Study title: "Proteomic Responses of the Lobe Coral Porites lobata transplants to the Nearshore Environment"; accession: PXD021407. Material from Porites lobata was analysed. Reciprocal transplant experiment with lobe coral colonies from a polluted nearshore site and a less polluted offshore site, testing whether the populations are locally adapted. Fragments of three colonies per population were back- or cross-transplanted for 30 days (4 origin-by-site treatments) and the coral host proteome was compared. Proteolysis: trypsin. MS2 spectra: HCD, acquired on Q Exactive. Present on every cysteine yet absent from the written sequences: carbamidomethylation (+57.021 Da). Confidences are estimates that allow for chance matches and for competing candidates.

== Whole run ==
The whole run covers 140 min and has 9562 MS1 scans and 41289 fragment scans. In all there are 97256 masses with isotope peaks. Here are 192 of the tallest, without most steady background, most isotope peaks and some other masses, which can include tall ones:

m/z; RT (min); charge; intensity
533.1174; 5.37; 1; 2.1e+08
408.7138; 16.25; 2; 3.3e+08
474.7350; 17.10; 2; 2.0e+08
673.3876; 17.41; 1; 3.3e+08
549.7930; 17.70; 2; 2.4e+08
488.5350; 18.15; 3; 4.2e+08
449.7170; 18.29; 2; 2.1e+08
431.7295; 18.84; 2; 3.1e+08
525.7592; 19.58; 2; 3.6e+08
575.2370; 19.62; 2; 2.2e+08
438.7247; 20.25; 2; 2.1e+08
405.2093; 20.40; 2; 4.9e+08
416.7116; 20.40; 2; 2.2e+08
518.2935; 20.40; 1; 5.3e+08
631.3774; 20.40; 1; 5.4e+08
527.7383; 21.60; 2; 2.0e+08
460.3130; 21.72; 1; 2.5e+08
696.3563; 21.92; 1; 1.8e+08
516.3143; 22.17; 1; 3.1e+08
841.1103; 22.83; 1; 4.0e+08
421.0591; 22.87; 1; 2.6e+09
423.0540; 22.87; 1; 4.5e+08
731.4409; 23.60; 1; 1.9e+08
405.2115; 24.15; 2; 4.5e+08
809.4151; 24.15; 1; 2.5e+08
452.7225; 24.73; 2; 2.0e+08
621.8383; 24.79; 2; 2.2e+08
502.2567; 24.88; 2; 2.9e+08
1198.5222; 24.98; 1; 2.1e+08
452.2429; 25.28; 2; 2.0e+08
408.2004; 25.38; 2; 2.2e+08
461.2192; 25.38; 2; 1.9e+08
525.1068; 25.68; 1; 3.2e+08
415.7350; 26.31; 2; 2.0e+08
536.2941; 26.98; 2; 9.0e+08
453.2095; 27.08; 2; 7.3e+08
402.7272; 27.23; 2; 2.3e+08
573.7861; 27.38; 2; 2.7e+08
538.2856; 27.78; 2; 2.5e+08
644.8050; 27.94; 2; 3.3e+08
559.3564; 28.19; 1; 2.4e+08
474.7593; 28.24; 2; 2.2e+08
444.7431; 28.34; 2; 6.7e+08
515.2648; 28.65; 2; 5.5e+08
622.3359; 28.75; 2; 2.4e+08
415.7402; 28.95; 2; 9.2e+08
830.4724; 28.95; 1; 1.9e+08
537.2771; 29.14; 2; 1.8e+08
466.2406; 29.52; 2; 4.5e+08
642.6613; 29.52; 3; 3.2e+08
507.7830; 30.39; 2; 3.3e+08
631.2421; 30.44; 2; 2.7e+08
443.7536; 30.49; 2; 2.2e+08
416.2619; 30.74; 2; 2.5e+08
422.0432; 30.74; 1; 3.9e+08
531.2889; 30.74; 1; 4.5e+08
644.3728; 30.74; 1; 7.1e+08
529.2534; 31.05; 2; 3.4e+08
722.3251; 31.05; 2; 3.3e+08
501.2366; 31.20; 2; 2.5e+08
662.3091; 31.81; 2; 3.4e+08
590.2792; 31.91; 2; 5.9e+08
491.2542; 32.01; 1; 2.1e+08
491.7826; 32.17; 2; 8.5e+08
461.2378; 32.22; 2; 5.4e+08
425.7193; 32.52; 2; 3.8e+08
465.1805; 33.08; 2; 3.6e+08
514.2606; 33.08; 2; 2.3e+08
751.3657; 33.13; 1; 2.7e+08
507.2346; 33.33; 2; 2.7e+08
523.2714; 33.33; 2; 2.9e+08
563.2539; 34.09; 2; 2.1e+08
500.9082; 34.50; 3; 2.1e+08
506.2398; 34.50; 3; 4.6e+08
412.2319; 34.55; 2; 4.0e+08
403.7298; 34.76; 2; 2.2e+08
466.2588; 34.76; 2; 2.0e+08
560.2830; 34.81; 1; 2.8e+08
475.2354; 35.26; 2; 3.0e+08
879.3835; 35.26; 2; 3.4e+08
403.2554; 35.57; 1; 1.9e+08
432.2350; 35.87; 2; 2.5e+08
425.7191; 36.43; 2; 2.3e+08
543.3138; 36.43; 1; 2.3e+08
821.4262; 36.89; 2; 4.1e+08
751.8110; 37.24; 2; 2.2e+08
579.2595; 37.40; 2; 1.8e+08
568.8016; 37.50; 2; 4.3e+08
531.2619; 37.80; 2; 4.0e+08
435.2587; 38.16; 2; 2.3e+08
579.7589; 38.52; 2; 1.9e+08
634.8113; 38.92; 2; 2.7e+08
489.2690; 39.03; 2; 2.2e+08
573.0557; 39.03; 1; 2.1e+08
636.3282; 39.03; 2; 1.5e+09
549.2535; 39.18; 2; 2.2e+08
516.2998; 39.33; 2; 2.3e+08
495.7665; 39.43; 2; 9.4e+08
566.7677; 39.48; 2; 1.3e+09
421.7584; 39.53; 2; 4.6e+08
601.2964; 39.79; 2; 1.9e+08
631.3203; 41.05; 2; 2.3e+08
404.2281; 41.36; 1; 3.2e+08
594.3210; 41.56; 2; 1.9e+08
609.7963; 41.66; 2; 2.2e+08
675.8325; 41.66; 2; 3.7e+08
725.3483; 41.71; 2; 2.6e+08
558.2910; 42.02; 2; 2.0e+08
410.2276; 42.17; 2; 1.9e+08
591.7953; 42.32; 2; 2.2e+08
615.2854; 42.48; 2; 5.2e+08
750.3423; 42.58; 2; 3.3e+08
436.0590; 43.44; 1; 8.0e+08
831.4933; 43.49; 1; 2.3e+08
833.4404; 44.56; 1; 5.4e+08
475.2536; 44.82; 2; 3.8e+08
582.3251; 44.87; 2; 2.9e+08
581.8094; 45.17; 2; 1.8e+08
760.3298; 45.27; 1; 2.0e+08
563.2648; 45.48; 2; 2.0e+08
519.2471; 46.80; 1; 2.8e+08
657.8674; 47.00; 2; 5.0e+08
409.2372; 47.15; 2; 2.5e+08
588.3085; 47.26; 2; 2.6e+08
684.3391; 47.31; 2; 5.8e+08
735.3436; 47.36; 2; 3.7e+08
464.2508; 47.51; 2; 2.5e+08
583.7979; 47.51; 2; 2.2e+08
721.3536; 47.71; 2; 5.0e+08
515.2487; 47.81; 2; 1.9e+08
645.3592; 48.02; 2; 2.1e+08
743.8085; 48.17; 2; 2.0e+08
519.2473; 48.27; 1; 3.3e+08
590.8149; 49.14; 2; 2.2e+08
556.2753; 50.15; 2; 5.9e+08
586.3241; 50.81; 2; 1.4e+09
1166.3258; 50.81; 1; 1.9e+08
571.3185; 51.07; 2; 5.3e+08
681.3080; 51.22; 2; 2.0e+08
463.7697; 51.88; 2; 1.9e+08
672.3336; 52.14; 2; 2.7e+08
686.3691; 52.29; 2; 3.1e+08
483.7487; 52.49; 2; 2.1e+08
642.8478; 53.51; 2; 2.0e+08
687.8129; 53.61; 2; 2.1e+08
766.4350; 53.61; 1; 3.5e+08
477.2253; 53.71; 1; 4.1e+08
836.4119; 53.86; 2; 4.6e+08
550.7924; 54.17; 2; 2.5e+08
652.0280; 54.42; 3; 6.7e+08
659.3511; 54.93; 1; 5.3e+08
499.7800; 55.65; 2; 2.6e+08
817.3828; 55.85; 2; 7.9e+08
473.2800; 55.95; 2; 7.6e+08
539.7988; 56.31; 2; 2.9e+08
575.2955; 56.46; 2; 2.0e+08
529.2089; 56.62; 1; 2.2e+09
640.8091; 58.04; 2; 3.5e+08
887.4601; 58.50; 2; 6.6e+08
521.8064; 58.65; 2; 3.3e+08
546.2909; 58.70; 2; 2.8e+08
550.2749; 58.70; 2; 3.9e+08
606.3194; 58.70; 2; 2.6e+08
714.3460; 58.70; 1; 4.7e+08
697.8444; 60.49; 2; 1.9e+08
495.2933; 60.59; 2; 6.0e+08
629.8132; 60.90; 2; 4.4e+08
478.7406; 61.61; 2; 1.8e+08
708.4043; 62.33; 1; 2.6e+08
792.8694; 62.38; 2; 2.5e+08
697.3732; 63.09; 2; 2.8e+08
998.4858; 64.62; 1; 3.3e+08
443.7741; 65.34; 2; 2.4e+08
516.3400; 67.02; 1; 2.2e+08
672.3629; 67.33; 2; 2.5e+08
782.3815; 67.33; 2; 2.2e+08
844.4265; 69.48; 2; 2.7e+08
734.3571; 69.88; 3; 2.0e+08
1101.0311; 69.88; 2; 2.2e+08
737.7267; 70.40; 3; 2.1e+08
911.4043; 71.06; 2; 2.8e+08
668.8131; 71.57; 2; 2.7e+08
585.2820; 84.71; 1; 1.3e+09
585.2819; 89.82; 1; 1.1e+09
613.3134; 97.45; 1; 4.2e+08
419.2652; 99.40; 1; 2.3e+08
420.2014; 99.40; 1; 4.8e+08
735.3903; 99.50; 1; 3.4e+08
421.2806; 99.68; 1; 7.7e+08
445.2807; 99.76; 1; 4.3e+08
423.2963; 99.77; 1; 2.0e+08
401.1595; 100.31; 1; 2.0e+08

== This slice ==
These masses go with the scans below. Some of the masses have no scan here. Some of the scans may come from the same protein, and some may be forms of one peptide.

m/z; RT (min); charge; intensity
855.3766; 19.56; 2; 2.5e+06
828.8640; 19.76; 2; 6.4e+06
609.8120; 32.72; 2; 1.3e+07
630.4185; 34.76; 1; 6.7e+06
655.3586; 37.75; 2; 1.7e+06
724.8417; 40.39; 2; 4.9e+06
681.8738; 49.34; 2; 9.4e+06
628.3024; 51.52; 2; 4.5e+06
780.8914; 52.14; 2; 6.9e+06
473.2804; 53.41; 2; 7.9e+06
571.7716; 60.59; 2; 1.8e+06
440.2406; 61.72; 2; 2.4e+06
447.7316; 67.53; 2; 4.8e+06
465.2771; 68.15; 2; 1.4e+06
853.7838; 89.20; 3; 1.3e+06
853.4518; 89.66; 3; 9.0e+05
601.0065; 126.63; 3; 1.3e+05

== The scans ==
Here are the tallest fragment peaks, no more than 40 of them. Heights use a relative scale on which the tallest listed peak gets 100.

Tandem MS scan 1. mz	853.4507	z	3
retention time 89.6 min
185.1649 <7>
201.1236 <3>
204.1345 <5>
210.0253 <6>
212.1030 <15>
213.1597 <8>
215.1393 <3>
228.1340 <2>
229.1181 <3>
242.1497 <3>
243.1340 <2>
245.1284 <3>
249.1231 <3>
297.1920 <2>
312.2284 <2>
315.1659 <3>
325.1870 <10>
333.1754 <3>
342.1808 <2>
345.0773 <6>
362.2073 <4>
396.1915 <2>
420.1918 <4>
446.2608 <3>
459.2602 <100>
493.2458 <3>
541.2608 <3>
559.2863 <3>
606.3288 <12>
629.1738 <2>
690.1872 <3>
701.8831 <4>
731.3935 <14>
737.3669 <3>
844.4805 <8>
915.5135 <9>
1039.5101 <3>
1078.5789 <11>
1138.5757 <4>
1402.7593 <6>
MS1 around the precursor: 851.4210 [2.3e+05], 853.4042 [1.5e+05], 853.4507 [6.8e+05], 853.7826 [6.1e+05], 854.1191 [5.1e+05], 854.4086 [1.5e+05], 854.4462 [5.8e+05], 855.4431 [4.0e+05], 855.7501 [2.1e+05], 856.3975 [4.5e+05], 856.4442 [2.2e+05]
Peptide: VIVADNEQTSVPNIYAIGDILEGK
Match probability: 0.90
Protein: Thioredoxin-disulfide reductase (PLOB_00001732, A0ABN8Q396)
Marked peaks: 731.3935 is y7+, 1078.5789 is y10+, 325.1870 is PNI internal, 915.5135 is y9+, 213.1597 is b2+, 844.4805 is y8+, 185.1649 is a2+, 1402.7593 is y13+, 204.1345 is y2+, 701.8831 is y13++, 1138.5757 is b11-H2O+, 559.2863 is PNIYA internal, 333.1754 is y3+, 1039.5101 is b10-H2O+, 446.2608 is y4+, 242.1497 is AIG internal, 315.1659 is y3-H2O+, 312.2284 is b3+

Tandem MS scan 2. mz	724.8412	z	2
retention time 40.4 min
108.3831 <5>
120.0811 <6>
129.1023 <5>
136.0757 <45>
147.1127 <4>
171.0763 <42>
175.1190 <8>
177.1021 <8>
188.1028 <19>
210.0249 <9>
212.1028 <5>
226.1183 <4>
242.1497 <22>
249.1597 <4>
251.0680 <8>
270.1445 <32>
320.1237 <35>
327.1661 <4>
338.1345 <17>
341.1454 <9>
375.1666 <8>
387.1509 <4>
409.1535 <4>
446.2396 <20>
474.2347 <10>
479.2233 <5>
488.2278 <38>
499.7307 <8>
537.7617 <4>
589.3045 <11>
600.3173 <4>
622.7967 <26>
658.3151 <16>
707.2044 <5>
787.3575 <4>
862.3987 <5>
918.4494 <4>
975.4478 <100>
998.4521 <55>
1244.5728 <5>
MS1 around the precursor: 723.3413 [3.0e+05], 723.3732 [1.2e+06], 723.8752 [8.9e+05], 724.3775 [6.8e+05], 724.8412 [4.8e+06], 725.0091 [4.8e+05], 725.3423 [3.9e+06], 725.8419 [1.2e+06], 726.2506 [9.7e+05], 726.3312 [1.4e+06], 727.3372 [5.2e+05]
Peptide: GFP[+15.9949]GVP[+15.9949]GTDGATGQR
Match probability: 0.40
Alternative assignments: something else (prob. 0.60)
Protein: Fibrillar collagen NC1 domain-containing protein (PLOB_00044543, A0ABN8PL47), if the peptide is right
Marked peaks: 975.4478 is y10+, 488.2278 is y10++, 270.1445 is P[+15.9949]GV internal, 622.7967 is y13++, 446.2396 is a5+, 589.3045 is y6+, 474.2347 is b5+, 177.1021 is a2+, 175.1190 is y1+, 375.1666 is b4+, 120.0811 is imm(F), 479.2233 is y10-H2O++, 862.3987 is y9+, 327.1661 is GVP[+15.9949]G internal, 537.7617 is y11++, 387.1509 is P[+15.9949]GTD internal

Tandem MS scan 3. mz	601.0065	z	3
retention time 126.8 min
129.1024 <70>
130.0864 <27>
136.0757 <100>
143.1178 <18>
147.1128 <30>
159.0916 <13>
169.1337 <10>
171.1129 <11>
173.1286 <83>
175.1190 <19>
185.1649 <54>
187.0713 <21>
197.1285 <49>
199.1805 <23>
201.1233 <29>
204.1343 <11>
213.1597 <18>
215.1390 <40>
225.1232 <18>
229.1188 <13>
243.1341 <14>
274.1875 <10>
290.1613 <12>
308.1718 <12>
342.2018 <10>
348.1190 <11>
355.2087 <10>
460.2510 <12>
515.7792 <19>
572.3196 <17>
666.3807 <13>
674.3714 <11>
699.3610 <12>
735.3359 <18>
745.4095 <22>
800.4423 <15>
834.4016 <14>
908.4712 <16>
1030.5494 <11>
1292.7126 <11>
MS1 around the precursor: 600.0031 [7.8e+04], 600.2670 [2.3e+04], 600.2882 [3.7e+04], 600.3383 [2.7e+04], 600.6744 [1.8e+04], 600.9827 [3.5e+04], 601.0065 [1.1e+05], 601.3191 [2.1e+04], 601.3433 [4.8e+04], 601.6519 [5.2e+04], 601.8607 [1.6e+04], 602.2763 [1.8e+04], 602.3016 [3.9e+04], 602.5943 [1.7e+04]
Peptide: IKPVIDQVYALEEVGK
Match probability: 0.85
Alternative assignments: something else (prob. 0.15)
Marked peaks: 136.0757 is imm(Y), 129.1024 is y1-H2O+, 147.1128 is y1+, 130.0864 is y1-NH3+, 745.4095 is y7+, 908.4712 is y8+, 674.3714 is y6+, 204.1343 is y2+

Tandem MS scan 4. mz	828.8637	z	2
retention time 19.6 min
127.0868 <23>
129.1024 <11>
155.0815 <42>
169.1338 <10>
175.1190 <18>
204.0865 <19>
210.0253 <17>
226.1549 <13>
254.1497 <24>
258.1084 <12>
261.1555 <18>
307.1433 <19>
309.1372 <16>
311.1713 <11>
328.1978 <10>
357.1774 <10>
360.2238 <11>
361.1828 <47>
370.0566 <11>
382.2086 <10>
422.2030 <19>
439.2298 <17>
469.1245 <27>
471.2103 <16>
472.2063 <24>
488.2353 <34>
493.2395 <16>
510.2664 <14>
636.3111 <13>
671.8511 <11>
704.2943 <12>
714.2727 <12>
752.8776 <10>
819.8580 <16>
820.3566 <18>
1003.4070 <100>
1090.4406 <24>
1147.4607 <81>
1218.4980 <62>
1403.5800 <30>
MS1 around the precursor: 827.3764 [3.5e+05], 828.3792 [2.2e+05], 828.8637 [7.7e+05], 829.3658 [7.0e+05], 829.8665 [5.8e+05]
Peptide: GPVGQAGSP[+15.9949]GENGGDGER
Match probability: 0.70
Alternative assignments: something else (prob. 0.30)
Protein: Fibrillar collagen NC1 domain-containing protein (PLOB_00044543, A0ABN8PL47), if the peptide is right
Marked peaks: 1003.4070 is y10+, 1147.4607 is y12+, 1218.4980 is y13+, 361.1828 is y3+, 155.0815 is b2+, 1403.5800 is y15+, 254.1497 is b3+, 1090.4406 is y11+, 127.0868 is a2+, 422.2030 is b5-NH3+, 820.3566 is parent-NH3++, 175.1190 is y1+, 439.2298 is b5+, 819.8580 is parent-H2O++, 493.2395 is b6-NH3+, 510.2664 is b6+, 226.1549 is a3+, 636.3111 is b8-H2O+, 258.1084 is GSP[+15.9949] internal, 704.2943 is y7+, 311.1713 is b4+, 382.2086 is PVGQ internal

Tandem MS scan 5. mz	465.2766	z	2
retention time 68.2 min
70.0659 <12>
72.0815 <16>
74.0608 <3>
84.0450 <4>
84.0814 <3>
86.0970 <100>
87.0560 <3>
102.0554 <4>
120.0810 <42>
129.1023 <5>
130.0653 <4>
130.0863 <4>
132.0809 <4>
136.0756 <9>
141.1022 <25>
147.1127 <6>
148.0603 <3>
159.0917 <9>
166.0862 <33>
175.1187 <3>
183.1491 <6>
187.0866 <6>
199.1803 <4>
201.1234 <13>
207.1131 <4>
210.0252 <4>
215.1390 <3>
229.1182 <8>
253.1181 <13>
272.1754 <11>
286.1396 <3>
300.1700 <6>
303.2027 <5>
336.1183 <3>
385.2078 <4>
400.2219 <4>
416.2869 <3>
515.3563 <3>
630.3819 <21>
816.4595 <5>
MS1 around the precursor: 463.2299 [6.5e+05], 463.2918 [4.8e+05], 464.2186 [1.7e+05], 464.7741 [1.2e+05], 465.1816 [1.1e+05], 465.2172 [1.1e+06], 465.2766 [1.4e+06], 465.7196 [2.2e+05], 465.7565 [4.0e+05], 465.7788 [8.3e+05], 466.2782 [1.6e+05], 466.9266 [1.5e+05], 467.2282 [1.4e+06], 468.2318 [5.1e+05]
Peptide: LWDVLGVK
Match probability: 0.99
Protein: Sulfotransferase domain-containing protein (PLOB_00025893, A0ABN8RVB7)
Marked peaks: 86.0970 is imm(L/I), 630.3819 is y6+, 72.0815 is imm(V), 272.1754 is a2+, 159.0917 is imm(W), 147.1127 is y1+, 300.1700 is b2+, 816.4595 is y7+, 129.1023 is y1-H2O+, 303.2027 is y3+, 385.2078 is DVLG internal, 130.0863 is y1-NH3+, 400.2219 is y7-NH3++, 84.0814 is imm(K-NH3), 416.2869 is y4+, 515.3563 is y5+

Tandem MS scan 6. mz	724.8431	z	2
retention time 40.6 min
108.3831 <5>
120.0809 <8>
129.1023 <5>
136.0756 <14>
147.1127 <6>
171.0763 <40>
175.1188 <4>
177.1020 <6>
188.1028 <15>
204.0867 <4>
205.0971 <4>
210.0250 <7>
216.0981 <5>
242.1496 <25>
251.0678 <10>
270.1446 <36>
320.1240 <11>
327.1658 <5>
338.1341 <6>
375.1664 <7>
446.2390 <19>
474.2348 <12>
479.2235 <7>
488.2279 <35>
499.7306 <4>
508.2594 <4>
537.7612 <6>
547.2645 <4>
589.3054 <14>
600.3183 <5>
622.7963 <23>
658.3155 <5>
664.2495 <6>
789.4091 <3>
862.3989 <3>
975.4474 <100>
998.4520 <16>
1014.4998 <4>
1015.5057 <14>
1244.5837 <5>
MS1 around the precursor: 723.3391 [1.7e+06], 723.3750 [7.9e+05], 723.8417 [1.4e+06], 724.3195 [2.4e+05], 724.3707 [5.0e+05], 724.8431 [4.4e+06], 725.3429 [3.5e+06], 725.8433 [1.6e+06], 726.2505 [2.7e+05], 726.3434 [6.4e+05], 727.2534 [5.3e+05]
Peptide: GFP[+15.9949]GVP[+15.9949]GTDGATGQR
Match probability: 0.40
Alternative assignments: something else (prob. 0.60)
Protein: Fibrillar collagen NC1 domain-containing protein (PLOB_00044543, A0ABN8PL47), if the peptide is right
Marked peaks: 975.4474 is y10+, 171.0763 is P[+15.9949]G internal, 270.1446 is P[+15.9949]GV internal, 488.2279 is y10++, 622.7963 is y13++, 446.2390 is a5+, 589.3054 is y6+, 474.2348 is b5+, 120.0809 is imm(F), 479.2235 is y10-H2O++, 375.1664 is b4+, 177.1020 is a2+, 537.7612 is y11++, 327.1658 is GVP[+15.9949]G internal, 1244.5837 is y13+, 175.1188 is y1+, 205.0971 is b2+, 862.3989 is y9+

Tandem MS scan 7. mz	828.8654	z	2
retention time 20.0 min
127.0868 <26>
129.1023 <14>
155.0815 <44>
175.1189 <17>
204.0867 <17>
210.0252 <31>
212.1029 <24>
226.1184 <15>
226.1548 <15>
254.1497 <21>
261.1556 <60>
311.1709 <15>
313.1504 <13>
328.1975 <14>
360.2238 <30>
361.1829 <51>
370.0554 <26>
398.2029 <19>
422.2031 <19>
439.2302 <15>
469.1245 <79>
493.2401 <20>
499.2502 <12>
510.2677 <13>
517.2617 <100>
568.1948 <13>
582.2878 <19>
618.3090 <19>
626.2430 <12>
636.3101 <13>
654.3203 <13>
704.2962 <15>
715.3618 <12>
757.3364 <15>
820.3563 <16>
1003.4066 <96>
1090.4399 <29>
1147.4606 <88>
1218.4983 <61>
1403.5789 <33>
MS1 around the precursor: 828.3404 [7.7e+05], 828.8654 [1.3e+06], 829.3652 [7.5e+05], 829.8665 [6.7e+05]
Peptide: GPVGQAGSP[+15.9949]GENGGDGER
Match probability: 0.70
Alternative assignments: something else (prob. 0.30)
Protein: Fibrillar collagen NC1 domain-containing protein (PLOB_00044543, A0ABN8PL47), if the peptide is right
Marked peaks: 1003.4066 is y10+, 1147.4606 is y12+, 1218.4983 is y13+, 361.1829 is y3+, 155.0815 is b2+, 1403.5789 is y15+, 1090.4399 is y11+, 127.0868 is a2+, 254.1497 is b3+, 493.2401 is b6-NH3+, 422.2031 is b5-NH3+, 175.1189 is y1+, 820.3563 is parent-NH3++, 226.1548 is a3+, 311.1709 is b4+, 439.2302 is b5+, 704.2962 is y7+, 510.2677 is b6+, 654.3203 is b8+, 636.3101 is b8-H2O+

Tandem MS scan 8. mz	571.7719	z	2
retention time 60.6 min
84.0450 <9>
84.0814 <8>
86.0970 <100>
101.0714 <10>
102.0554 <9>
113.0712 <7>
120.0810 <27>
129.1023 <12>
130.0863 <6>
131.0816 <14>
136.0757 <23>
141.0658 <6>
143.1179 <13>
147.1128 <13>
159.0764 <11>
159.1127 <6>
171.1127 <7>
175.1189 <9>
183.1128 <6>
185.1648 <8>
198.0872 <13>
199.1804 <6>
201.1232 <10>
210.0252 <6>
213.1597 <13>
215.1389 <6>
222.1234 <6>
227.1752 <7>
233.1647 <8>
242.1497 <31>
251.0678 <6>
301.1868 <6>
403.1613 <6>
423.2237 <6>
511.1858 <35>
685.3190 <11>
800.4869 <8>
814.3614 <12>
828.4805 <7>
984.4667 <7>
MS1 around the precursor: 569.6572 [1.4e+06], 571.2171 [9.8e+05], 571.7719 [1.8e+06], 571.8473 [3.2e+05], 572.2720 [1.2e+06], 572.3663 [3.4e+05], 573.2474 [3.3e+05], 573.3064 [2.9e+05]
Peptide: GTGLEFDFEK
Match probability: 0.99
Protein: Sulfotransferase domain-containing protein (PLOB_00025893, A0ABN8RVB7)
Marked peaks: 86.0970 is imm(L/I), 120.0810 is imm(F), 131.0816 is a2+, 198.0872 is b3-H2O+, 143.1179 is GL-CO internal, 147.1128 is y1+, 129.1023 is y1-H2O+, 814.3614 is y6+, 159.0764 is b2+, 685.3190 is y5+, 102.0554 is imm(E), 84.0450 is imm(E-H2O), 84.0814 is imm(K-NH3), 171.1127 is GL internal, 984.4667 is y8+, 141.0658 is b2-H2O+, 130.0863 is y1-NH3+, 423.2237 is y3+

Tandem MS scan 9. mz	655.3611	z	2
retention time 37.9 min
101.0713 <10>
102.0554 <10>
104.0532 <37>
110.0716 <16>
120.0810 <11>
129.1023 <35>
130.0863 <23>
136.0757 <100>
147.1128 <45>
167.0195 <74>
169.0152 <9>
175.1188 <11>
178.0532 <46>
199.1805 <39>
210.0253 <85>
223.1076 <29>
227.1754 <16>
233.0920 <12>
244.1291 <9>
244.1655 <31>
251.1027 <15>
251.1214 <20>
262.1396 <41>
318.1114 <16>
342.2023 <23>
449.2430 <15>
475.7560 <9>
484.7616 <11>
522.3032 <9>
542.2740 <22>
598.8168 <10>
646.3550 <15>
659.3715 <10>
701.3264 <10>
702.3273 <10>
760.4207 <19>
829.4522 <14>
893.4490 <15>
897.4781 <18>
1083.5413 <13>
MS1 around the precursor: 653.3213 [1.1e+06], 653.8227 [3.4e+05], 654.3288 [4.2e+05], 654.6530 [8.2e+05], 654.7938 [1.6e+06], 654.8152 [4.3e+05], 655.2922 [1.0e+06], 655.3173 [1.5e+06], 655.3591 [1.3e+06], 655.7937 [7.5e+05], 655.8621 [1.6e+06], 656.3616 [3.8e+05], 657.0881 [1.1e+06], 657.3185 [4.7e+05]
Peptide: LLDAHTVQAVDK
Match probability: 0.99
Protein: Thioredoxin-disulfide reductase (PLOB_00001732, A0ABN8Q396)
Marked peaks: 147.1128 is y1+, 262.1396 is y2+, 199.1805 is a2+, 129.1023 is y1-H2O+, 130.0863 is y1-NH3+, 342.2023 is b3+, 542.2740 is y10++, 760.4207 is y7+, 897.4781 is y8+, 110.0716 is imm(H), 227.1754 is b2+, 449.2430 is y8++, 646.3550 is parent-H2O++, 1083.5413 is y10+, 484.7616 is y9++, 659.3715 is y6+, 598.8168 is y11++, 101.0713 is imm(Q), 475.7560 is y9-H2O++, 244.1291 is y2-H2O+

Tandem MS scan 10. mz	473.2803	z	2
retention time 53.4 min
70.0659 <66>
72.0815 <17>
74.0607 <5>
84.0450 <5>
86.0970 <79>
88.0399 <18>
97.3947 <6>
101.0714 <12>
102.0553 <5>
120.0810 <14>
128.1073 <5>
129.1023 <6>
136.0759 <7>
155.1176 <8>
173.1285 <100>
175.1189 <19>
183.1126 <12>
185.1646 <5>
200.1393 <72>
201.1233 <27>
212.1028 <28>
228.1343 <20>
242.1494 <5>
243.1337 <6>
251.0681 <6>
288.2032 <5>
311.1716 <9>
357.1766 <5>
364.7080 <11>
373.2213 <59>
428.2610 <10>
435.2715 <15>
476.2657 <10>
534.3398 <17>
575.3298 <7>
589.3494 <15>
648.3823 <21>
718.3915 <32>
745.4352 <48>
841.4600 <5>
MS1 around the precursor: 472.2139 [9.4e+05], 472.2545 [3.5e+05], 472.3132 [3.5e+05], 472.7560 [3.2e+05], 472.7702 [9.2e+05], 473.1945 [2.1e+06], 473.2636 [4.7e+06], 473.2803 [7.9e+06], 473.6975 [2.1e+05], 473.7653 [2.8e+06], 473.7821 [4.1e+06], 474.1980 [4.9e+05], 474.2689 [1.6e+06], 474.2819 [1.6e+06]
Peptide: TVPNVFIR
Match probability: 0.98
Protein: Thioredoxin-disulfide reductase (PLOB_00001732, A0ABN8Q396)
Marked peaks: 173.1285 is a2+, 86.0970 is imm(L/I), 70.0659 is imm(P), 373.2213 is y6++, 745.4352 is y6+, 212.1028 is PN internal, 201.1233 is b2+, 648.3823 is y5+, 175.1189 is y1+, 534.3398 is y4+, 72.0815 is imm(V), 435.2715 is y3+, 120.0810 is imm(F), 183.1126 is b2-H2O+, 364.7080 is y6-NH3++, 311.1716 is VPN internal, 74.0607 is a1+, 288.2032 is y2+

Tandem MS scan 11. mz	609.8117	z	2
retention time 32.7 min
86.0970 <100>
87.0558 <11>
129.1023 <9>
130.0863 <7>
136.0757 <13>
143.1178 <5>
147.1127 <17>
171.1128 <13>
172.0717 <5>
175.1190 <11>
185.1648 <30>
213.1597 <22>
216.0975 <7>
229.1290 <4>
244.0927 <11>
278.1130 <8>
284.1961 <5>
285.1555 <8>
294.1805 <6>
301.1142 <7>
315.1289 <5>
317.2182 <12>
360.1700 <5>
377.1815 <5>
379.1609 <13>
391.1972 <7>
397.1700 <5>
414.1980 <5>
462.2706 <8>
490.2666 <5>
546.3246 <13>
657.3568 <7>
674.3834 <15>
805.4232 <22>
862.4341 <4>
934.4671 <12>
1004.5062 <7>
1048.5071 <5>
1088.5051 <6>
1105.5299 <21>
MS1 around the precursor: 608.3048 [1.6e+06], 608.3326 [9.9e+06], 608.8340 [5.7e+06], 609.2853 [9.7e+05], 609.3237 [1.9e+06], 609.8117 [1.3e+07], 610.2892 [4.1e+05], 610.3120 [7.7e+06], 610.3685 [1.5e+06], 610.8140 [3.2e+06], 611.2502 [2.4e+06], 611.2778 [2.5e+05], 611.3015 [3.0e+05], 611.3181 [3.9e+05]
Peptide: IGNEMQTQGIK
Match probability: 0.99
Protein: Thioredoxin-disulfide reductase (PLOB_00001732, A0ABN8Q396)
Marked peaks: 86.0970 is imm(L/I), 805.4232 is y7+, 1105.5299 is y10+, 147.1127 is y1+, 674.3834 is y6+, 546.3246 is y5+, 171.1128 is b2+, 317.2182 is y3+, 934.4671 is y8+, 244.0927 is NE internal, 87.0558 is imm(N), 129.1023 is y1-H2O+, 285.1555 is b3+, 130.0863 is y1-NH3+, 301.1142 is GNE internal, 216.0975 is NE-CO internal, 657.3568 is y6-NH3+, 1088.5051 is y10-NH3+, 1048.5071 is y9+, 414.1980 is b4+, 143.1178 is a2+, 397.1700 is b4-NH3+, 172.0717 is GN internal

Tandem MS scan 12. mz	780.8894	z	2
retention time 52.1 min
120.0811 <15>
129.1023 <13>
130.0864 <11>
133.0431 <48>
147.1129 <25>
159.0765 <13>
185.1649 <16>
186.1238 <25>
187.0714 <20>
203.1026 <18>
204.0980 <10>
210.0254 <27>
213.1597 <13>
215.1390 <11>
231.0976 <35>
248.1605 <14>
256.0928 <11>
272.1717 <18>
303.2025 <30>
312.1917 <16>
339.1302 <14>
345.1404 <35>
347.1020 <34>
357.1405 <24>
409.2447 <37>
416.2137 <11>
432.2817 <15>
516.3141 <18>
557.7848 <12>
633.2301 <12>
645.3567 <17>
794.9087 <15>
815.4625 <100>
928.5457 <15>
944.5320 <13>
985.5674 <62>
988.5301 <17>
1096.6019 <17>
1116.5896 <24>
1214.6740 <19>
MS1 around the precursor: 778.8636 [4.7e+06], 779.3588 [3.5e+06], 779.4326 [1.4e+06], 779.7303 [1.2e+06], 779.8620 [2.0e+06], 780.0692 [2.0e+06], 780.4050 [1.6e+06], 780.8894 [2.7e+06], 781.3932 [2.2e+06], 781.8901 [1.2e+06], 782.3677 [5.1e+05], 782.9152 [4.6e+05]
Peptide: DACTQGIGLENVGVK
Match probability: 0.99
Protein: Thioredoxin-disulfide reductase (PLOB_00001732, A0ABN8Q396)
Marked peaks: 815.4625 is y8+, 985.5674 is y10+, 133.0431 is imm(C(cam)), 347.1020 is b3+, 303.2025 is y3+, 147.1129 is y1+, 187.0714 is b2+, 1214.6740 is y12+, 516.3141 is y5+, 645.3567 is y6+, 1096.6019 is y11-NH3+, 928.5457 is y9+, 159.0765 is a2+, 129.1023 is y1-H2O+, 633.2301 is b6+, 130.0864 is y1-NH3+

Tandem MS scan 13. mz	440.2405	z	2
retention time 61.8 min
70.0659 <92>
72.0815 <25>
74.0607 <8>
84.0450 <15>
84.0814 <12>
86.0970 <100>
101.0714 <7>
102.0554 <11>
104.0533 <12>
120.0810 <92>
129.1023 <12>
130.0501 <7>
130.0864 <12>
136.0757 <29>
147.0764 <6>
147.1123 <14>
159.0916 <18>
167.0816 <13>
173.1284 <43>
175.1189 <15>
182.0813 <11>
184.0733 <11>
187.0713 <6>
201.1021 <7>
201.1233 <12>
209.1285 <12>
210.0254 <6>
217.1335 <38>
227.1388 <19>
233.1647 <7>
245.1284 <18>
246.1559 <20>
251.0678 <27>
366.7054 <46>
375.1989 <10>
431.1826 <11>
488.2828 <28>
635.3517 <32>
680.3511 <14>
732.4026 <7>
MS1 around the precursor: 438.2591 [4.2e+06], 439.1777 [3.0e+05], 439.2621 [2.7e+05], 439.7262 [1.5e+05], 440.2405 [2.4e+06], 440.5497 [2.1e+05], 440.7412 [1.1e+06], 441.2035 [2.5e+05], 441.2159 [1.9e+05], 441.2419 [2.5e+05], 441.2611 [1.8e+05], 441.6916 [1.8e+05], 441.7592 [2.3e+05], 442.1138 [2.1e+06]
Peptide: FPFLEAR
Match probability: 0.95
Protein: Sulfotransferase domain-containing protein (PLOB_00025893, A0ABN8RVB7)
Marked peaks: 86.0970 is imm(L/I), 120.0810 is imm(F), 70.0659 is imm(P), 366.7054 is y6++, 217.1335 is a2+, 635.3517 is y5+, 488.2828 is y4+, 246.1559 is y2+, 245.1284 is b2+, 175.1189 is y1+, 84.0450 is imm(E-H2O), 102.0554 is imm(E), 375.1989 is y3+, 732.4026 is y6+

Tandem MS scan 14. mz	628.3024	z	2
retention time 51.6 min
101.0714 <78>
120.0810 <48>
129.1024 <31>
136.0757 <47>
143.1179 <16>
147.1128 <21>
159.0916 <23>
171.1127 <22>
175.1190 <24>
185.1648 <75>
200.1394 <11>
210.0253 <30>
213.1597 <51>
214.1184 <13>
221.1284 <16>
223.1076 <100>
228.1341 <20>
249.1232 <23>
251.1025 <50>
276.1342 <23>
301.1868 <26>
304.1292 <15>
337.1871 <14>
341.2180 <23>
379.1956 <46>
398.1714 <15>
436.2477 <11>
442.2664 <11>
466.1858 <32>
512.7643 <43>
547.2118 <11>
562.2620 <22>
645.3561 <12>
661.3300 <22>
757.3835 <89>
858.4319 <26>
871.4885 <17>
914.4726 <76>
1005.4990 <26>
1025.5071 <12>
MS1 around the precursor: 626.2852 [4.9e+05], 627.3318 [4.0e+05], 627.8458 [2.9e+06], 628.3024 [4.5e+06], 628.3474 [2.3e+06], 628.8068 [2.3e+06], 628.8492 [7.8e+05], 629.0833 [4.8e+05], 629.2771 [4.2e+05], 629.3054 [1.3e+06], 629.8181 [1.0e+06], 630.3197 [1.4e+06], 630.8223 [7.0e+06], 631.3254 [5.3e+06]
Peptide: SYFTPELNER
Match probability: 0.90
Protein: Sulfotransferase domain-containing protein (PLOB_00025893, A0ABN8RVB7)
Marked peaks: 223.1076 is a2+, 757.3835 is y6+, 251.1025 is b2+, 120.0810 is imm(F), 136.0757 is imm(Y), 379.1956 is y6++, 1005.4990 is y8+, 858.4319 is y7+, 175.1190 is y1+, 398.1714 is b3+

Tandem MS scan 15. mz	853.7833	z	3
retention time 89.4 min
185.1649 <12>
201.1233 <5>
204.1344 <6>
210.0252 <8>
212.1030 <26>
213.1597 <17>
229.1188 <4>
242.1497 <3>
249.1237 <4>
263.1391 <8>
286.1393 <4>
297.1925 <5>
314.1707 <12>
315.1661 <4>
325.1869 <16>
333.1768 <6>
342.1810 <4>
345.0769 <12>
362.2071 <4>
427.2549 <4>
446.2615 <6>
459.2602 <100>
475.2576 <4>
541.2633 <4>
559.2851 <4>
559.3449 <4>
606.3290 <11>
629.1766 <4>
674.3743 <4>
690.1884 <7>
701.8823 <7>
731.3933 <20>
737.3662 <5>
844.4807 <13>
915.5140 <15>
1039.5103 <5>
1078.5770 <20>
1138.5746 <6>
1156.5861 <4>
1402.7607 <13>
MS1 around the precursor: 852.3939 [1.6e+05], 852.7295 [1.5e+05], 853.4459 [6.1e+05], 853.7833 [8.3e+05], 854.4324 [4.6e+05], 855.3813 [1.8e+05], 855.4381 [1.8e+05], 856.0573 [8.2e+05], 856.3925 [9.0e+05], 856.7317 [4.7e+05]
Peptide: VIVADNEQTSVPNIYAIGDILEGK via the M+1 peak
Match probability: 0.90
Protein: Thioredoxin-disulfide reductase (PLOB_00001732, A0ABN8Q396)
Marked peaks: 731.3933 is y7+, 1078.5770 is y10+, 213.1597 is b2+, 325.1869 is PNI internal, 915.5140 is y9+, 1402.7607 is y13+, 844.4807 is y8+, 185.1649 is a2+, 701.8823 is y13++, 333.1768 is y3+, 204.1344 is y2+, 1138.5746 is b11-H2O+, 446.2615 is y4+, 1039.5103 is b10-H2O+, 559.3449 is y5+, 286.1393 is VAD internal, 315.1661 is y3-H2O+, 559.2851 is PNIYA internal, 1156.5861 is b11+, 674.3743 is y6+, 242.1497 is AIG internal

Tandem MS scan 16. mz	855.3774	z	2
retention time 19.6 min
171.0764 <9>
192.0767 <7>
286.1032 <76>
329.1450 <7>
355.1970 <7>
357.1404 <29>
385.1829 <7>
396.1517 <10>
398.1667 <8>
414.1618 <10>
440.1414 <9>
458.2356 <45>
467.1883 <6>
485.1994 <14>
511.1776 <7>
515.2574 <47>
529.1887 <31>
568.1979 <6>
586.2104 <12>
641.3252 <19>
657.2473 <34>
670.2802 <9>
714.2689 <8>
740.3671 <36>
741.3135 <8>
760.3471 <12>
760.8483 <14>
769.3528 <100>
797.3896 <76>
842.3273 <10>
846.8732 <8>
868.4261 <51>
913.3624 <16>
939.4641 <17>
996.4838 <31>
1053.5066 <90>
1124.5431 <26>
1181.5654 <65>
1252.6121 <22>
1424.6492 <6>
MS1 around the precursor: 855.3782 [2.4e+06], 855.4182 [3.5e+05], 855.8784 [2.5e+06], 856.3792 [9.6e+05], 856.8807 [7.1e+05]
Peptide: GDP[+15.9949]GDAGAGGAAGPQGP[+15.9949]P[+15.9949]GR
Match probability: 0.75
Alternative assignments: something else (prob. 0.25)
Protein: Fibrillar collagen NC1 domain-containing protein (PLOB_00044543, A0ABN8PL47), if the peptide is right
Marked peaks: 769.3528 is y18++, 1053.5066 is y12+, 797.3896 is y8+, 286.1032 is b3+, 1181.5654 is y14+, 868.4261 is y9+, 515.2574 is y5+, 458.2356 is y4+, 740.3671 is y7+, 657.2473 is b8+, 529.1887 is b6+, 996.4838 is y11+, 357.1404 is P[+15.9949]GDA internal, 1124.5431 is y13+, 1252.6121 is y15+, 939.4641 is y10+, 913.3624 is b12+, 485.1994 is P[+15.9949]GDAGA internal, 760.8483 is y18-H2O++ M+1, 586.2104 is b7+, 760.3471 is y18-H2O++, 414.1618 is P[+15.9949]GDAG internal, 842.3273 is b11+, 440.1414 is b5-H2O+, 171.0764 is P[+15.9949]G internal, 714.2689 is b9+, 511.1776 is b6-H2O+, 568.1979 is b7-H2O+, 1424.6492 is y17+

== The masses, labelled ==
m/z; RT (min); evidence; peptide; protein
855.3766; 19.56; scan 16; GDP[+15.9949]GDAGAGGAAGPQGP[+15.9949]P[+15.9949]GR (uncertain); Fibrillar collagen NC1 domain-containing protein (A0ABN8PL47), if the peptide is right
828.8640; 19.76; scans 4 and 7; GPVGQAGSP[+15.9949]GENGGDGER (uncertain); Fibrillar collagen NC1 domain-containing protein (A0ABN8PL47), if the peptide is right
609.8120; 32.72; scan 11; IGNEMQTQGIK; Thioredoxin-disulfide reductase (A0ABN8Q396)
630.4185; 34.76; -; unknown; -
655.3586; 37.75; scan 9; LLDAHTVQAVDK; Thioredoxin-disulfide reductase (A0ABN8Q396)
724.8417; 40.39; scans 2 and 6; GFP[+15.9949]GVP[+15.9949]GTDGATGQR (only a guess); Fibrillar collagen NC1 domain-containing protein (A0ABN8PL47), if the peptide is right
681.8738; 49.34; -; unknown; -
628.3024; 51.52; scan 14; SYFTPELNER; Sulfotransferase domain-containing protein (A0ABN8RVB7)
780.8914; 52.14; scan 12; DACTQGIGLENVGVK; Thioredoxin-disulfide reductase (A0ABN8Q396)
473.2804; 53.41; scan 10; TVPNVFIR; Thioredoxin-disulfide reductase (A0ABN8Q396)
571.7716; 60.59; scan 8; GTGLEFDFEK; Sulfotransferase domain-containing protein (A0ABN8RVB7)
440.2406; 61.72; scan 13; FPFLEAR; Sulfotransferase domain-containing protein (A0ABN8RVB7)
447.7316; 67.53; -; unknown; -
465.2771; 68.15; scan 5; LWDVLGVK; Sulfotransferase domain-containing protein (A0ABN8RVB7)
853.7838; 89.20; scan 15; VIVADNEQTSVPNIYAIGDILEGK via the M+1 peak; Thioredoxin-disulfide reductase (A0ABN8Q396)
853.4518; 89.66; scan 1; VIVADNEQTSVPNIYAIGDILEGK; Thioredoxin-disulfide reductase (A0ABN8Q396)
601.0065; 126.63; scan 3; IKPVIDQVYALEEVGK; -

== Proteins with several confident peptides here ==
- Scans 1, 9, 10, 11, 12 and 15: 5 peptides of Thioredoxin-disulfide reductase (PLOB_00001732, A0ABN8Q396). These scans cover residues 68-75, 228-239, 330-340, 388-402 and 410-433 of its 591 residues.
- Scans 5, 8, 13 and 14: 4 peptides of Sulfotransferase domain-containing protein (PLOB_00025893, A0ABN8RVB7). These scans cover residues 115-124, 338-344, 544-553 and 557-564 of its 1128 residues.